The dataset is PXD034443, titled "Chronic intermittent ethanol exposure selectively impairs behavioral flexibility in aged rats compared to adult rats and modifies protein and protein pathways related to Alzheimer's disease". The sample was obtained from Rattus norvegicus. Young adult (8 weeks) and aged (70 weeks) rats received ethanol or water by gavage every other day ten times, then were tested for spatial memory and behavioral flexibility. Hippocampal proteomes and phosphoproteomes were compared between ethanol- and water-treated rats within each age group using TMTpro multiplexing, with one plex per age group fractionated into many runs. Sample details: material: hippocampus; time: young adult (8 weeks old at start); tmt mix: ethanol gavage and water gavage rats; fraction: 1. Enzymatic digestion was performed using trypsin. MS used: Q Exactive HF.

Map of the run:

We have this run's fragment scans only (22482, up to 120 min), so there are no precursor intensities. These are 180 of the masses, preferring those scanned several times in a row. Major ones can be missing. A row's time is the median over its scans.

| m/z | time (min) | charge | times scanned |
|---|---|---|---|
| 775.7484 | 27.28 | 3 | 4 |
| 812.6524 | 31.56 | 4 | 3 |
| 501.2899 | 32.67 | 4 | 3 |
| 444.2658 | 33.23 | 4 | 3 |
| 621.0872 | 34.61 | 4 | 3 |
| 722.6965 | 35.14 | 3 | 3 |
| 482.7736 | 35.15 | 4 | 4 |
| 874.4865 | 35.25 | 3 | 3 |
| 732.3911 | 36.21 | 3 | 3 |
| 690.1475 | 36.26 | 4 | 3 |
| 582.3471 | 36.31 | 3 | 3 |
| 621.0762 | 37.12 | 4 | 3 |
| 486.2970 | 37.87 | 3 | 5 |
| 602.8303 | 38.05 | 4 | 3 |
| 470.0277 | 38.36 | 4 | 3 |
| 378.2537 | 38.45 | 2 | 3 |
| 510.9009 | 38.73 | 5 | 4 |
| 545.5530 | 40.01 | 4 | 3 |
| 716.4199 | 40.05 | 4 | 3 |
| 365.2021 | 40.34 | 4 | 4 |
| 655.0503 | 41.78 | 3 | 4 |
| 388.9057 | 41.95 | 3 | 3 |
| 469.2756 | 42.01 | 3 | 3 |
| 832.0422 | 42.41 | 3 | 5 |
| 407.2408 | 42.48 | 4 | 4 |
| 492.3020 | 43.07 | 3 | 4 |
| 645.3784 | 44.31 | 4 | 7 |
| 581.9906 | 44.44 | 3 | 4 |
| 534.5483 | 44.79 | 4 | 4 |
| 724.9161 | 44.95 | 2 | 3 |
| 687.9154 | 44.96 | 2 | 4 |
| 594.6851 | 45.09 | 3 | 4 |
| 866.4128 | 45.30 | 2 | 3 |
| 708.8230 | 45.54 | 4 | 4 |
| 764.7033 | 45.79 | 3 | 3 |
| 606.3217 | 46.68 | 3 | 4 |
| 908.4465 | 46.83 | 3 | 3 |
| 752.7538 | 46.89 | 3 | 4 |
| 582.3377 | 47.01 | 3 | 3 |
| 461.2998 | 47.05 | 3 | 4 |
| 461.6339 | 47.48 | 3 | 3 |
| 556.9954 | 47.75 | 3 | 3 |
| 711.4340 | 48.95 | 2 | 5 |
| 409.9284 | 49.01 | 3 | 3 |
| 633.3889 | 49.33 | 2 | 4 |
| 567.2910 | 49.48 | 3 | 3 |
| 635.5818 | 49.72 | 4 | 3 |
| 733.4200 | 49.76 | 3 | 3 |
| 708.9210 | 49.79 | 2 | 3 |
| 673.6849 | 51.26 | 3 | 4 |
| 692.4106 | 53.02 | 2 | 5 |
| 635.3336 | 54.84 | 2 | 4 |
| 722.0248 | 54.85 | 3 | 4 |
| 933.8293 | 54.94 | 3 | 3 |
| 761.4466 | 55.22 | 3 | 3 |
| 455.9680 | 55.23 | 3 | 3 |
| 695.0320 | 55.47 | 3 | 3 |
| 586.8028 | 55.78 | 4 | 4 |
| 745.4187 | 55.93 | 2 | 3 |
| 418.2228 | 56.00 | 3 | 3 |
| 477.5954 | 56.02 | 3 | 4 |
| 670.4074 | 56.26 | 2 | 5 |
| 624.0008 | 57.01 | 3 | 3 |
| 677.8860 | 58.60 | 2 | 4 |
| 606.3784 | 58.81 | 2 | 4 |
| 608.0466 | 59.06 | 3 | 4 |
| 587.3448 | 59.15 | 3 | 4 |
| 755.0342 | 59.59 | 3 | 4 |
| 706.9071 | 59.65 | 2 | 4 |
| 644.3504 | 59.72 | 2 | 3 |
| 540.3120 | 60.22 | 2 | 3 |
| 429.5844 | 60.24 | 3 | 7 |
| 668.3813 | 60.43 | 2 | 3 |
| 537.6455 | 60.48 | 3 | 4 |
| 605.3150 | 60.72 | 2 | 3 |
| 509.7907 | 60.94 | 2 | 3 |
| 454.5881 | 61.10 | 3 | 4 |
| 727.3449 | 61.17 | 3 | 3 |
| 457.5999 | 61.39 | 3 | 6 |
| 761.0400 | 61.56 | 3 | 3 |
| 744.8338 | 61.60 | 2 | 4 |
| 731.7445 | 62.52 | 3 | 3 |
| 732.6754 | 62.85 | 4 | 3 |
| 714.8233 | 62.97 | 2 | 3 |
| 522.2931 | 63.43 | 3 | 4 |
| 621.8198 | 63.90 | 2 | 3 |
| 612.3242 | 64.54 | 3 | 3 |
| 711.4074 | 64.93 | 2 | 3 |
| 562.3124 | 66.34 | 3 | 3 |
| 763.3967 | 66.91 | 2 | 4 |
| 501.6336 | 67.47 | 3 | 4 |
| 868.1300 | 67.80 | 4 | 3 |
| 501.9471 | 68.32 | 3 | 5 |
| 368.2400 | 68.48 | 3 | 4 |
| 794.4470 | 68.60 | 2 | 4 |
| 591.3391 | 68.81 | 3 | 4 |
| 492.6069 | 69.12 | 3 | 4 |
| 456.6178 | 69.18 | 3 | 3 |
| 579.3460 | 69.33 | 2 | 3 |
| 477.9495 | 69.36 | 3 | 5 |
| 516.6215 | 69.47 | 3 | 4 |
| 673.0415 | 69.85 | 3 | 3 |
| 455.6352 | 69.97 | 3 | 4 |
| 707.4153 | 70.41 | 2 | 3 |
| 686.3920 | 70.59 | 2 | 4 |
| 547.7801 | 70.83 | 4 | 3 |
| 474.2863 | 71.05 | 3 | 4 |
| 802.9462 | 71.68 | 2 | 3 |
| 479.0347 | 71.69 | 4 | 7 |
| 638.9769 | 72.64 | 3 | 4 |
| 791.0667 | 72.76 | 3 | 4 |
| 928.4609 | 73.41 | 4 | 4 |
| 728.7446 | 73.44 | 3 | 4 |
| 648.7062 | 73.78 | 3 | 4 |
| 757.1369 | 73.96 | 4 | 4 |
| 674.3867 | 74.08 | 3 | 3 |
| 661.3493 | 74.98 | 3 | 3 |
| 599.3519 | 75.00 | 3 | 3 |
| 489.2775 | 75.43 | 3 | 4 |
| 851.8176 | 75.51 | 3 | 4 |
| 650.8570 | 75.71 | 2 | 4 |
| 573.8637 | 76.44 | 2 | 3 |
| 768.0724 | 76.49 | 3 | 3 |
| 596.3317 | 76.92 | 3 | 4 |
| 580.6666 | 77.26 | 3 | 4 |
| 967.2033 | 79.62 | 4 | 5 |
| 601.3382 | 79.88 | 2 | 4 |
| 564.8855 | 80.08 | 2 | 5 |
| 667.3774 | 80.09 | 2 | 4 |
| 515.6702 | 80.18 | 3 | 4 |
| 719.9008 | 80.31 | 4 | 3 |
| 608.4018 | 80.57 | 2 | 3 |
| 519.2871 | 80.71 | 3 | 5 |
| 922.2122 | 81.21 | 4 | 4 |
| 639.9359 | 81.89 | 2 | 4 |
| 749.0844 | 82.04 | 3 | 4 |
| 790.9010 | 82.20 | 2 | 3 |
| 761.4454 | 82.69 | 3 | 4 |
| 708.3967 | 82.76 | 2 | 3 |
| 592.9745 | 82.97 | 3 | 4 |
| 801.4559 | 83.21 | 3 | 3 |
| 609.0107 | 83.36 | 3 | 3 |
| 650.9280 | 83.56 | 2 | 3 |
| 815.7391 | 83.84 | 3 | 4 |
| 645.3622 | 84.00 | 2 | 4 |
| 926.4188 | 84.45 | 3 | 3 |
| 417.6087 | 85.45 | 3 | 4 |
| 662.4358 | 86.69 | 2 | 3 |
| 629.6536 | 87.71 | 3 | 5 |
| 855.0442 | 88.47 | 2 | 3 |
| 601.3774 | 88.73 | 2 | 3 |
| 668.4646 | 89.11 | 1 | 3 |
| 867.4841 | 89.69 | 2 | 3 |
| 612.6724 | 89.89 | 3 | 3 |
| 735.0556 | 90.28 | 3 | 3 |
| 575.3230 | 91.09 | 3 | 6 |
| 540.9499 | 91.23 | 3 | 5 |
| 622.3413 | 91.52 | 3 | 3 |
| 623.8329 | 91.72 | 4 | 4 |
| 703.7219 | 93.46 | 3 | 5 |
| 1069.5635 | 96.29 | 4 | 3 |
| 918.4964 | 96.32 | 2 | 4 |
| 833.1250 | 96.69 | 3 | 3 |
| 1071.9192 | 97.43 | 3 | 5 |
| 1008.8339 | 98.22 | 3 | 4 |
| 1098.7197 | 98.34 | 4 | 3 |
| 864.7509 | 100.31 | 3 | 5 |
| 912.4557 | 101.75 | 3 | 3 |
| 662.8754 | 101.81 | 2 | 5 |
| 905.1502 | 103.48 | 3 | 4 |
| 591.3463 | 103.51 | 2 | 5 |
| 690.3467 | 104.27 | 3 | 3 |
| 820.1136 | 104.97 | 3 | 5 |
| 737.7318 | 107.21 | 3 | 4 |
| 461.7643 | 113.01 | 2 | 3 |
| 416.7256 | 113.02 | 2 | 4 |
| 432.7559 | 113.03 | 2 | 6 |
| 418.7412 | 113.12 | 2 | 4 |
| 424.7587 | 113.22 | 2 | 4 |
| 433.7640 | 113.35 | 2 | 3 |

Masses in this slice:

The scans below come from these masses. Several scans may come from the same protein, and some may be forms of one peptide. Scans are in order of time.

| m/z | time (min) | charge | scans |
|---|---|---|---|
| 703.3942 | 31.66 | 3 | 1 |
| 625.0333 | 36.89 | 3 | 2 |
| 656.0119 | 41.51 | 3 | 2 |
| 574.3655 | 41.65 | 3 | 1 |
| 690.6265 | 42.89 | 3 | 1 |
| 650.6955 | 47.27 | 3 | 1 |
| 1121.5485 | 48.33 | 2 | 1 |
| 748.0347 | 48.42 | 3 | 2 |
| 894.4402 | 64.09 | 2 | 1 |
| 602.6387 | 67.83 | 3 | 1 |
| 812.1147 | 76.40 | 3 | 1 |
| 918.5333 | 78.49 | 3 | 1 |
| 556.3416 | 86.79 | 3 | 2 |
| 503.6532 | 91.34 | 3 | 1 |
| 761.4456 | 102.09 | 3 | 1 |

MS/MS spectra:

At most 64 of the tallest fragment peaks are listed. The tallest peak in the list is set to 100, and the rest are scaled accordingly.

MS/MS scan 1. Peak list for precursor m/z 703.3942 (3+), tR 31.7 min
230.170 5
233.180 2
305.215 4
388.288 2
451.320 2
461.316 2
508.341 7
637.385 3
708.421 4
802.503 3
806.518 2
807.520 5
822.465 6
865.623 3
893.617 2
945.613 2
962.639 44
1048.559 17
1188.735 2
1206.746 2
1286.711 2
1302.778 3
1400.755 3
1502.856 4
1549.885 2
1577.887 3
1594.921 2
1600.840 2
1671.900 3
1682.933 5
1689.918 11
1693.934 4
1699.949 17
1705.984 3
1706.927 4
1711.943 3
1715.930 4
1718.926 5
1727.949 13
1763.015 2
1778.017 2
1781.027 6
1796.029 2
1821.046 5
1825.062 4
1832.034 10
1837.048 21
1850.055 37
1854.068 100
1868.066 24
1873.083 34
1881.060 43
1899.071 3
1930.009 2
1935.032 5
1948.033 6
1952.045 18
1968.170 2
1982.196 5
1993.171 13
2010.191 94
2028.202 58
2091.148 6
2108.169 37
Interpretation: (tmtpro)-RK(tmtpro)S(ph)PENAEGK(tmtpro) (90%)
Fragment matches: y1 at 451.320, y2 at 508.341, y3 at 637.385, y4 at 708.421, y5 at 822.465, y7 at 1048.559, b1 at 461.316, b2 at 893.617, b5 at 1286.711, b6 at 1400.755, b8 at 1600.840, y9-H3PO4 at 1549.885, b3-H3PO4 at 962.639, b5-H3PO4 at 1188.735, b6-H3PO4 at 1302.778, b8-H3PO4 at 1502.856, a2 at 865.623, prec at 2108.169, intact tag at 305.215

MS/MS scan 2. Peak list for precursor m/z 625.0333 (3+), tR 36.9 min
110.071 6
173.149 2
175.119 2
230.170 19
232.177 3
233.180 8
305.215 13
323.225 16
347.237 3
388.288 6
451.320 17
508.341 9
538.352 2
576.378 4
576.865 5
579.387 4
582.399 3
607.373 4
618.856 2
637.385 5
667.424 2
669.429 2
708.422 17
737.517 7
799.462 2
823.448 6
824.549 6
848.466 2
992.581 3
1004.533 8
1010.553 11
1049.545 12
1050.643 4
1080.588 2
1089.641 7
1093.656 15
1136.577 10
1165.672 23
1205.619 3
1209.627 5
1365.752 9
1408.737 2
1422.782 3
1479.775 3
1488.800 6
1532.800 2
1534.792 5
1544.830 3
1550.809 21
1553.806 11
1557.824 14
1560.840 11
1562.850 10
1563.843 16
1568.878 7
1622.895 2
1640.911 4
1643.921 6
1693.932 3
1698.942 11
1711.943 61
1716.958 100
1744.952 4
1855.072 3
Relative to scan 1, this peptide measures about 235.08 Da lighter. Shared peaks include that scan's y1, y2, y3 and y4. Shifted by that mass: that scan's b6 to 1165.672 (b5 here), b8 to 1365.752 (b7 here).
Interpretation: (tmtpro)-K(tmtpro)SPEN(deam)AEGK(tmtpro) (99%)
Fragment matches: y1 at 451.320, y2 at 508.341, y3 at 637.385, y4 at 708.422, y5 at 823.448, y7 at 1049.545, y8 at 1136.577, b1 at 737.517, b2 at 824.549, b4 at 1050.643, b5 at 1165.672, b6(2+) at 618.856, b7 at 1365.752, b8 at 1422.782, intact tag at 305.215

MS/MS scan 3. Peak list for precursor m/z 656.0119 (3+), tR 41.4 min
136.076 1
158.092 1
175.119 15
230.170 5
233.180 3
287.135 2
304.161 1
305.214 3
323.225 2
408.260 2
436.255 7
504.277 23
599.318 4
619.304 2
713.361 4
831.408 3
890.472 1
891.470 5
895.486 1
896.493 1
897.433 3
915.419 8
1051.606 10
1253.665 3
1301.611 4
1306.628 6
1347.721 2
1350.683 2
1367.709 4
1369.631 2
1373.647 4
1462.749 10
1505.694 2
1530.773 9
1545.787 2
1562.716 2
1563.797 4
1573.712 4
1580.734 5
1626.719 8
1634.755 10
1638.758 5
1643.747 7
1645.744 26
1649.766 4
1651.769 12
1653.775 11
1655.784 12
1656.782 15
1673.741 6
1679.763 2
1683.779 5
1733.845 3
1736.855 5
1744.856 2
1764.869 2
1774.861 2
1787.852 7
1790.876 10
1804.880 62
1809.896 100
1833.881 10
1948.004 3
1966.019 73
Interpretation: (tmtpro)-MYNSDK(tmtpro)DTVER (99%)
Fragment matches: y1 at 175.119, y2 at 304.161, y4 at 504.277, y5 at 619.304, y6 at 1051.606, y8 at 1253.665, y9 at 1367.709, y10 at 1530.773, b1 at 436.255, b2 at 599.318, b3 at 713.361, b5 at 915.419, b6 at 1347.721, b7 at 1462.749, b8 at 1563.797, y1-NH3 at 158.092, y2-NH3 at 287.135, y9-NH3 at 1350.683, b8-H2O at 1545.787, a1 at 408.260, prec at 1966.019, immonium Y at 136.076, intact tag at 305.214

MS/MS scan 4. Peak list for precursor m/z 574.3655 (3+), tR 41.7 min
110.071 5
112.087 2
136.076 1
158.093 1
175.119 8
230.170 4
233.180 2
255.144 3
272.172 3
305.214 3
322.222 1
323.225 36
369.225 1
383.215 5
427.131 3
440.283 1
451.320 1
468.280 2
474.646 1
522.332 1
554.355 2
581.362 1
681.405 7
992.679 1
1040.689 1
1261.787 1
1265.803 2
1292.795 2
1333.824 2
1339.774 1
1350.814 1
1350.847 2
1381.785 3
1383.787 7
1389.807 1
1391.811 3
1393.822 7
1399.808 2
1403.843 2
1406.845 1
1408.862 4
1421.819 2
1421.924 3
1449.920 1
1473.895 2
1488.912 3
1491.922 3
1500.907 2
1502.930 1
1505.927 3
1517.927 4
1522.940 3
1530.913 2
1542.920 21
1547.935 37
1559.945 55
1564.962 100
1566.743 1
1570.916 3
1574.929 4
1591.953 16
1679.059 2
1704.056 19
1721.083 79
Interpretation: (tmtpro)-FK(tmtpro)RPVNVPR (90%)
Fragment matches: y1 at 175.119, y2 at 272.172, y6 at 681.405, b3 at 1040.689, b6 at 1350.847, b7 at 1449.920, y1-NH3 at 158.093, y2-NH3 at 255.144, b6-NH3 at 1333.824, a7 at 1421.924, prec at 1721.083, immonium R-NH3 at 112.087, intact tag at 305.214

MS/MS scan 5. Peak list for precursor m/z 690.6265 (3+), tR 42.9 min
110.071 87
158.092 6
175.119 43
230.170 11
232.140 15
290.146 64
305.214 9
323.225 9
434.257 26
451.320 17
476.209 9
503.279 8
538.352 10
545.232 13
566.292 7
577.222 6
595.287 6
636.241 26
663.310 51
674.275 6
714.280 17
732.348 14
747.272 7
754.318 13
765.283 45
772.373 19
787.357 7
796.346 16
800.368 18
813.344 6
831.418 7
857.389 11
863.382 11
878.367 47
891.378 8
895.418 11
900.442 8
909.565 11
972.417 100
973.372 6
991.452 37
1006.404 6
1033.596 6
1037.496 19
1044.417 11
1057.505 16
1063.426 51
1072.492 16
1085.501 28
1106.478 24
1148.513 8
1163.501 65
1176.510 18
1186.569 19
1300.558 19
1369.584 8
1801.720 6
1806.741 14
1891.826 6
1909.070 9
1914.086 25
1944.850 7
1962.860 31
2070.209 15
Interpretation: (tmtpro)-M(ox)GGDDVMAC(cam)VHDDN(deam)GR (95%)
Fragment matches: y1 at 175.119, y2 at 232.140, y5 at 577.222, y6 at 714.280, y7 at 813.344, y8 at 973.372, y9 at 1044.417, b3 at 566.292, b5 at 796.346, b6 at 895.418, y1-NH3 at 158.092, b4-H2O at 663.310, b5-CH4SO at 732.348, b6-CH4SO at 831.418, immonium H at 110.071, intact tag at 305.214

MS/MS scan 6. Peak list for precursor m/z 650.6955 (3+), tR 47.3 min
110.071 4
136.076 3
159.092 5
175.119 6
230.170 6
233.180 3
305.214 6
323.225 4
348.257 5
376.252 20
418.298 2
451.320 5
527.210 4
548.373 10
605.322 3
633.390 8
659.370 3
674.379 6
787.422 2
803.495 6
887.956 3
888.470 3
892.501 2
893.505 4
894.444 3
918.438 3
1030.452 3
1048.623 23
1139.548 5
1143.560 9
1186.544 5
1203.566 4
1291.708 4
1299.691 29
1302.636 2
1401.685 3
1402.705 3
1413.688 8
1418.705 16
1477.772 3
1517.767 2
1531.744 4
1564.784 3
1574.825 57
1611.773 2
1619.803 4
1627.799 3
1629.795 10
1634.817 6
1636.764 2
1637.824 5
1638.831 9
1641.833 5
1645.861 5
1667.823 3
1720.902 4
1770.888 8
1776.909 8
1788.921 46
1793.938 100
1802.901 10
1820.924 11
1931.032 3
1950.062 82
Interpretation: (tmtpro)-APGEQDWASRPK(tmtpro) (99%)
Fragment matches: y1 at 451.320, y2 at 548.373, y6 at 1048.623, y8 at 1291.708, y10 at 1477.772, y11 at 1574.825, b1 at 376.252, b4 at 659.370, b5 at 787.422, b10 at 1402.705, a1 at 348.257, prec at 1950.062, internal PGEQD at 527.210, immonium W at 159.092, intact tag at 305.214

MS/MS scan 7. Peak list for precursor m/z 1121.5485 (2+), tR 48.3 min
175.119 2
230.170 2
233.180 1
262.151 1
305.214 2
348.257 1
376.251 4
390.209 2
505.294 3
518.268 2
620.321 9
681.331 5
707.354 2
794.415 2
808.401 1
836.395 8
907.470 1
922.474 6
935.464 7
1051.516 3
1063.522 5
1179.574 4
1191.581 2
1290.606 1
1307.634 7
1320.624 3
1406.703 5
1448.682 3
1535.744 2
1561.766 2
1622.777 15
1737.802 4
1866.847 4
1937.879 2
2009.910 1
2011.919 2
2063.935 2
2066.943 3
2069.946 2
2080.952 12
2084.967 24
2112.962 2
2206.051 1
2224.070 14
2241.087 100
Interpretation: (tmtpro)-AEDSEVQQEQIYQQSR (99%)
Fragment matches: y1 at 175.119, y2 at 262.151, y3 at 390.209, y4 at 518.268, y5 at 681.331, y6 at 794.415, y7 at 922.474, y8 at 1051.516, y9 at 1179.574, y10 at 1307.634, y11 at 1406.703, y12 at 1535.744, y13 at 1622.777, y14 at 1737.802, y15 at 1866.847, b1 at 376.251, b2 at 505.294, b3 at 620.321, b4 at 707.354, b5 at 836.395, b6 at 935.464, b7 at 1063.522, b8 at 1191.581, b9 at 1320.624, b10 at 1448.682, b11 at 1561.766, y10-NH3 at 1290.606, a1 at 348.257, a5 at 808.401, a6 at 907.470, intact tag at 305.214

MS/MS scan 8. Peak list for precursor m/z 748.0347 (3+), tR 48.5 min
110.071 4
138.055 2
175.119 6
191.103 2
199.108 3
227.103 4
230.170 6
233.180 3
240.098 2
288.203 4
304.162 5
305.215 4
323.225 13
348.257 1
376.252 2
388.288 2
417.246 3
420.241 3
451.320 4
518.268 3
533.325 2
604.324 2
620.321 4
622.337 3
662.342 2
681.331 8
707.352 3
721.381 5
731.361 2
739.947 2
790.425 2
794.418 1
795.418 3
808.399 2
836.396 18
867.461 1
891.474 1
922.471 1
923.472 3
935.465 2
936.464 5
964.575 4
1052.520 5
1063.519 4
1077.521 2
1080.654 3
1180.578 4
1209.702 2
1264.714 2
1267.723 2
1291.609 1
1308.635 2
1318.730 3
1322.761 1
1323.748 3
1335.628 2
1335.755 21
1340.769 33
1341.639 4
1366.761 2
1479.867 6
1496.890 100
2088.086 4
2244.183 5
Same neutral mass as scan 7, at another charge and at about the same time. Recurring here: that scan's b5, b6, b7, y1, y4, y5, y6 and y7.
Interpretation: (tmtpro)-AEDSEVQQEQIYQQSR (90%)
Fragment matches: y1 at 175.119, y4 at 518.268, y5 at 681.331, y6 at 794.418, y7 at 922.471, b1 at 376.252, b3 at 620.321, b4 at 707.352, b5 at 836.396, b6 at 935.465, b7 at 1063.519, a1 at 348.257, a5 at 808.399, intact tag at 305.215

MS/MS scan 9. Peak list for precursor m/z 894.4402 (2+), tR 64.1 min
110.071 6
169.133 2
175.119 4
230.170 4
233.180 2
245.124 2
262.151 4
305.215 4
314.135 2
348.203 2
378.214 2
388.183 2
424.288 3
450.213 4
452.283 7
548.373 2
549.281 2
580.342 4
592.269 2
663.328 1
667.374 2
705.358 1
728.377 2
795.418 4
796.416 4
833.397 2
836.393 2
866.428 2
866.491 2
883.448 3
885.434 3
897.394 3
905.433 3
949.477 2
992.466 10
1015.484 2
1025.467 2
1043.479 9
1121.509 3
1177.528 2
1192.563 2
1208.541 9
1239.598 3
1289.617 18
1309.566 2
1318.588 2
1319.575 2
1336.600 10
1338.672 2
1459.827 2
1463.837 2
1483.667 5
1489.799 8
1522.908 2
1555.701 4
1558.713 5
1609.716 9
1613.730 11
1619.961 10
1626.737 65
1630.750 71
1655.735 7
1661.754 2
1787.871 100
Interpretation: (tmtpro)-FQSESC(cam)PVVGMSR (99%)
Fragment matches: y1 at 175.119, y2 at 262.151, y4 at 450.213, y5 at 549.281, y8 at 905.433, y9 at 992.466, y10 at 1121.509, y11 at 1208.541, y12 at 1336.600, b1 at 452.283, b2 at 580.342, b3 at 667.374, b4 at 796.416, b5 at 883.448, b6 at 1043.479, b8 at 1239.598, b9 at 1338.672, y2-NH3 at 245.124, y7-NH3 at 728.377, y12-H2O at 1318.588, y12-NH3 at 1319.575, b5-NH3 at 866.428, b6-H2O at 1025.467, a1 at 424.288, a6 at 1015.484, prec-H2O(2+) at 885.434, prec at 1787.871, intact tag at 305.215

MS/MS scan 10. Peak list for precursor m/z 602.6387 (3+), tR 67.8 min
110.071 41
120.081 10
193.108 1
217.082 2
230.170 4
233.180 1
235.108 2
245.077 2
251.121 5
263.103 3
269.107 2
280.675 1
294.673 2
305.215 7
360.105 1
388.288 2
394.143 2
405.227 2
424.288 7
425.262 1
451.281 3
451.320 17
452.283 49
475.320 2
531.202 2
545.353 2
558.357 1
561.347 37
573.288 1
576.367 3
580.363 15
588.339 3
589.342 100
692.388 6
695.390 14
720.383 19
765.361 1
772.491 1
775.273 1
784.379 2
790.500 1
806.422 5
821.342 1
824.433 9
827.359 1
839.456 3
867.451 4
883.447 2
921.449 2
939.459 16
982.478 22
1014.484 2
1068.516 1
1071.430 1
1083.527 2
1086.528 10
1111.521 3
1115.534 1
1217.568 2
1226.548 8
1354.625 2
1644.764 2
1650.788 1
Interpretation: (tmtpro)-FHMFDEDEK(tmtpro) (99%)
Fragment matches: y1 at 451.320, y2 at 580.363, y3 at 695.390, y4 at 824.433, y5 at 939.459, y6 at 1086.528, y7 at 1217.568, y8 at 1354.625, b1 at 452.283, b2 at 589.342, b3 at 720.383, b4 at 867.451, b5 at 982.478, b6 at 1111.521, b7 at 1226.548, y4-H2O at 806.422, y5-H2O at 921.449, y6-H2O at 1068.516, a1 at 424.288, a2 at 561.347, a3 at 692.388, a4 at 839.456, a6 at 1083.527, internal DE-CO at 217.082, internal FD-CO at 235.108, internal DE at 245.077, internal FD at 263.103, internal HM at 269.107, internal DED at 360.105, internal MFD at 394.143, internal HMFD at 531.202, immonium H at 110.071, immonium F at 120.081, intact tag at 305.215

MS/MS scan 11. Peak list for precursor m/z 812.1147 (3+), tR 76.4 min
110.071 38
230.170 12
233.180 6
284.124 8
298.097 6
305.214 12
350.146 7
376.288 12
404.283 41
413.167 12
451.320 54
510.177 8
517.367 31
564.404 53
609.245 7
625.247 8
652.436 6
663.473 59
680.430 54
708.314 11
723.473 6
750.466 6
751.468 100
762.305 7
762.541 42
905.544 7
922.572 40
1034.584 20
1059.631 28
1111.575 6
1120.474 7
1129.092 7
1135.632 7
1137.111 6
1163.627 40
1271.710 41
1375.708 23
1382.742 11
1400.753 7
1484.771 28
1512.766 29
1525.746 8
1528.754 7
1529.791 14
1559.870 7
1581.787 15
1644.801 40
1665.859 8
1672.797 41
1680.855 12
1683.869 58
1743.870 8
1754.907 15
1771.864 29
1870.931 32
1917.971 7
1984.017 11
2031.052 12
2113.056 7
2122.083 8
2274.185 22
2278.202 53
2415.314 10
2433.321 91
Interpretation: (tmtpro)-VLYAPGEEPDHC(cam)VVIK(tmtpro) (99%)
Fragment matches: y1 at 451.320, y2 at 564.404, y3 at 663.473, y4 at 762.541, y5 at 922.572, y6 at 1059.631, y8 at 1271.710, y9 at 1400.753, y10 at 1529.791, y12 at 1683.869, y13 at 1754.907, y14 at 1917.971, y15 at 2031.052, b1 at 404.283, b2 at 517.367, b3 at 680.430, b4 at 751.468, b6 at 905.544, b7 at 1034.584, b8 at 1163.627, b10 at 1375.708, b11 at 1512.766, b12 at 1672.797, b13 at 1771.864, b14 at 1870.931, b15 at 1984.017, y9-H2O at 1382.742, y12-H2O at 1665.859, a1 at 376.288, a3 at 652.436, a4 at 723.473, a8 at 1135.632, a11 at 1484.771, a12 at 1644.801, a13 at 1743.870, internal PGE at 284.124, internal HC(cam) at 298.097, internal PDH at 350.146, internal PGEE at 413.167, internal PDHC(cam) at 510.177, internal PDHC(cam)V at 609.245, internal PGEEPD at 625.247, internal PDHC(cam)VV at 708.314, immonium H at 110.071, intact tag at 305.214

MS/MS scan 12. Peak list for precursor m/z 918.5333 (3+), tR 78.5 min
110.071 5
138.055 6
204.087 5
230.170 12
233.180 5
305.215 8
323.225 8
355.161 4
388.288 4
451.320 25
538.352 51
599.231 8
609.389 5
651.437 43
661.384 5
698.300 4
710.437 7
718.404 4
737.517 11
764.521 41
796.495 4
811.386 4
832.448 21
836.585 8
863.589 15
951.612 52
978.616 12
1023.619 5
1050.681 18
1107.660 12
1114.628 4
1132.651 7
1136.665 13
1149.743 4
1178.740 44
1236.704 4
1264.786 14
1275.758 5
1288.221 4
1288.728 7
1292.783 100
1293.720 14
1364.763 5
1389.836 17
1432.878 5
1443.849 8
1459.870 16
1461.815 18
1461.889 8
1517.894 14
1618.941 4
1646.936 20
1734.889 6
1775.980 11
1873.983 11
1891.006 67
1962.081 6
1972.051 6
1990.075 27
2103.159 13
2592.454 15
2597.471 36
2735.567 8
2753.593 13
Interpretation: (tmtpro)-K(tmtpro)VDVQNPAGEEDVLLSK(tmtpro) (99%)
Fragment matches: y1 at 451.320, y2 at 538.352, y3 at 651.437, y4 at 764.521, y5 at 863.589, y6 at 978.616, y7 at 1107.660, y8 at 1236.704, y9 at 1293.720, y10 at 1364.763, y11 at 1461.815, b1 at 737.517, b2 at 836.585, b3 at 951.612, b4 at 1050.681, b5 at 1178.740, b6 at 1292.783, b7 at 1389.836, b9 at 1517.894, b10 at 1646.936, b11 at 1775.980, b12 at 1891.006, b13 at 1990.075, b14 at 2103.159, b6-NH3 at 1275.758, b8-NH3 at 1443.849, b12-NH3 at 1873.983, b13-H2O at 1972.051, a6 at 1264.786, a10 at 1618.941, a13 at 1962.081, prec at 2753.593, internal PAGE at 355.161, internal PAGEED at 599.231, intact tag at 305.215

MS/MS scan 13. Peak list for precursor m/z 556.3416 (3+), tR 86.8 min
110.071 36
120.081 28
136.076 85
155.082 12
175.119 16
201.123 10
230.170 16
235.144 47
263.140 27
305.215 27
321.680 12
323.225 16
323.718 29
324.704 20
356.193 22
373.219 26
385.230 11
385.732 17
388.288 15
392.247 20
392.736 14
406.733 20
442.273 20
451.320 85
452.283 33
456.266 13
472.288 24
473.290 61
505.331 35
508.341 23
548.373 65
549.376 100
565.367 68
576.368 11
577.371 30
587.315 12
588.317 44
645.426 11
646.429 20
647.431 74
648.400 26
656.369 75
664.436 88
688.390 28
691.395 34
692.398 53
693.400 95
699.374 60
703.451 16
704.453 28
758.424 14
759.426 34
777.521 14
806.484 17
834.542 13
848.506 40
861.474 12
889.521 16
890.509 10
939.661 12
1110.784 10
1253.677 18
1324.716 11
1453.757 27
Interpretation: (tmtpro)-FLVIGNAGT(-h2o)GK(tmtpro) (85%)
Fragment matches: y1 at 451.320, y2 at 508.341, y4 at 648.400, y4(2+) at 324.704, y7 at 890.509, b1 at 452.283, b2 at 565.367, b3 at 664.436, b4 at 777.521, b5 at 834.542, b3-H2O at 646.429, internal IGNA at 356.193, immonium F at 120.081, intact tag at 305.215

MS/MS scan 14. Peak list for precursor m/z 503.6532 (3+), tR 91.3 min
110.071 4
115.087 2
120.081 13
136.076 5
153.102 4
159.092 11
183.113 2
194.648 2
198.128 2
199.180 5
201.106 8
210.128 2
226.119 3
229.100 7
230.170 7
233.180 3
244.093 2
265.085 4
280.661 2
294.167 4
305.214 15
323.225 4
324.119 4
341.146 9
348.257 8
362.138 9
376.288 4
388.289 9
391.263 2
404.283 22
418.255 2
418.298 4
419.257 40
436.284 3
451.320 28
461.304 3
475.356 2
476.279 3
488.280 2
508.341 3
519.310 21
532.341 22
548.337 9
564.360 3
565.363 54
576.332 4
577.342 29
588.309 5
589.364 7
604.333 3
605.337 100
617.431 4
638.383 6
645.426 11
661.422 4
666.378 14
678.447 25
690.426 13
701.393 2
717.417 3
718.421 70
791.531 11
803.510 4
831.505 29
Interpretation: (tmtpro)-NWLLLNK(tmtpro) (99%)
Fragment matches: y1 at 451.320, y2 at 565.363, y3 at 678.447, y4 at 791.531, b1 at 419.257, b2 at 605.337, b3 at 718.421, b4 at 831.505, y2-NH3 at 548.337, y3-NH3 at 661.422, b2-NH3 at 588.309, b3-NH3 at 701.393, a1 at 391.263, a2 at 577.342, a3 at 690.426, a4 at 803.510, immonium W at 159.092, intact tag at 305.214

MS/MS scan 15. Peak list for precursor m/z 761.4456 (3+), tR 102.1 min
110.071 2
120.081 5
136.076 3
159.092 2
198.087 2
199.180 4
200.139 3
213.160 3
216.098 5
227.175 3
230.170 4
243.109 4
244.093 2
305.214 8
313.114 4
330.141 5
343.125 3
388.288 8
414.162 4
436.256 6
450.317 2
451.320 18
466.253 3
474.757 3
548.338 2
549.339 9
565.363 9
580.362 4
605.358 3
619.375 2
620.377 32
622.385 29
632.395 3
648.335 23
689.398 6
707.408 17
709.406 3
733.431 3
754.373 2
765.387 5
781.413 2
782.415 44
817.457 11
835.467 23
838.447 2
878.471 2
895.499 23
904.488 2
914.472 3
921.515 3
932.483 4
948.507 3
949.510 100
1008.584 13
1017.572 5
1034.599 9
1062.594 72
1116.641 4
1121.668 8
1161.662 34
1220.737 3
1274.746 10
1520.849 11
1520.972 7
Interpretation: (tmtpro)-MLASQNIVIILC(cam)GNK(tmtpro) (99%)
Fragment matches: y1 at 451.320, y2 at 565.363, y3 at 622.385, y4 at 782.415, y5 at 895.499, y6 at 1008.584, y7 at 1121.668, y8 at 1220.737, b1 at 436.256, b2 at 549.339, b3 at 620.377, b4 at 707.408, b5 at 835.467, b6 at 949.510, b7 at 1062.594, b8 at 1161.662, b9 at 1274.746, y2-NH3 at 548.338, y3-NH3 at 605.358, y4-NH3 at 765.387, y5-NH3 at 878.471, b4-H2O at 689.398, b5-H2O at 817.457, b6-NH3 at 932.483, a6 at 921.515, a7 at 1034.599, internal SQ-H2O at 198.087, internal II-CO at 199.180, internal IV at 213.160, internal SQ at 216.098, internal II at 227.175, internal QN at 243.109, internal SQN at 330.141, intact tag at 305.214

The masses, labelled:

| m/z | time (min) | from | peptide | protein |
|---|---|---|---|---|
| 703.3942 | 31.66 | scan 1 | (tmtpro)-RK(tmtpro)S(ph)PENAEGK(tmtpro) | Hmgn3 |
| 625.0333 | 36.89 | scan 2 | (tmtpro)-K(tmtpro)SPEN(deam)AEGK(tmtpro) | Hmgn3 |
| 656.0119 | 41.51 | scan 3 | (tmtpro)-MYNSDK(tmtpro)DTVER | Kif1a |
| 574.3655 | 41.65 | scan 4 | (tmtpro)-FK(tmtpro)RPVNVPR | Frrs1l |
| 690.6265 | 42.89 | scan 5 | (tmtpro)-M(ox)GGDDVMAC(cam)VHDDN(deam)GR | Frrs1l |
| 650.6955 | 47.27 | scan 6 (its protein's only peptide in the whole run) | (tmtpro)-APGEQDWASRPK(tmtpro) | Irf2bp2 (rests on one peptide) |
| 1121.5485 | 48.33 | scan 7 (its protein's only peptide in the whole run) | (tmtpro)-AEDSEVQQEQIYQQSR | UPF0449 protein C19orf25 homolog (Q6AY72) (rests on one peptide) |
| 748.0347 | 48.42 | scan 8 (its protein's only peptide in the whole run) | (tmtpro)-AEDSEVQQEQIYQQSR | UPF0449 protein C19orf25 homolog (Q6AY72) (rests on one peptide) |
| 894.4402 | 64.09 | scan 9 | (tmtpro)-FQSESC(cam)PVVGMSR | Kif1a |
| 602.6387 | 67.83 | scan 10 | (tmtpro)-FHMFDEDEK(tmtpro) | Gpd2 |
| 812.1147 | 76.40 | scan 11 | (tmtpro)-VLYAPGEEPDHC(cam)VVIK(tmtpro) | Isyna1 |
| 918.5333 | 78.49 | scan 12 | (tmtpro)-K(tmtpro)VDVQNPAGEEDVLLSK(tmtpro) | Usp32 |
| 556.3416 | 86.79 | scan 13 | (tmtpro)-FLVIGNAGT(-h2o)GK(tmtpro) | Rab4a |
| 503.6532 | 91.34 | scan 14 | (tmtpro)-NWLLLNK(tmtpro) | Usp32 |
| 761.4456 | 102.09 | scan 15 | (tmtpro)-MLASQNIVIILC(cam)GNK(tmtpro) | Rab4a |

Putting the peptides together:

- Scans 1 and 2: 2 peptides of High mobility group nucleosome-binding domain-containing protein 3 (Hmgn3, Q66H40). These scans cover residues 4-13 of its 95 residues.
- Scans 3 and 9: 2 peptides of Kinesin-like protein KIF1A (Kif1a, F1M4A4). These scans cover residues 930-942 and 1623-1633 of its 1707 residues.
- Scans 4 and 5: 2 peptides of DOMON domain-containing protein FRRS1L (Frrs1l, D3ZE85). These scans cover residues 154-169 and 206-214 of its 293 residues.
- Scans 12 and 14: 2 peptides of ubiquitinyl hydrolase 1 (Usp32, A0ABK0LXJ2). These scans cover residues 219-225 and 1415-1431 of its 1675 residues.
- Scans 13 and 15: 2 peptides of Ras-related protein Rab-4A (Rab4a, P05714). These scans cover residues 16-26 and 113-127 of its 218 residues.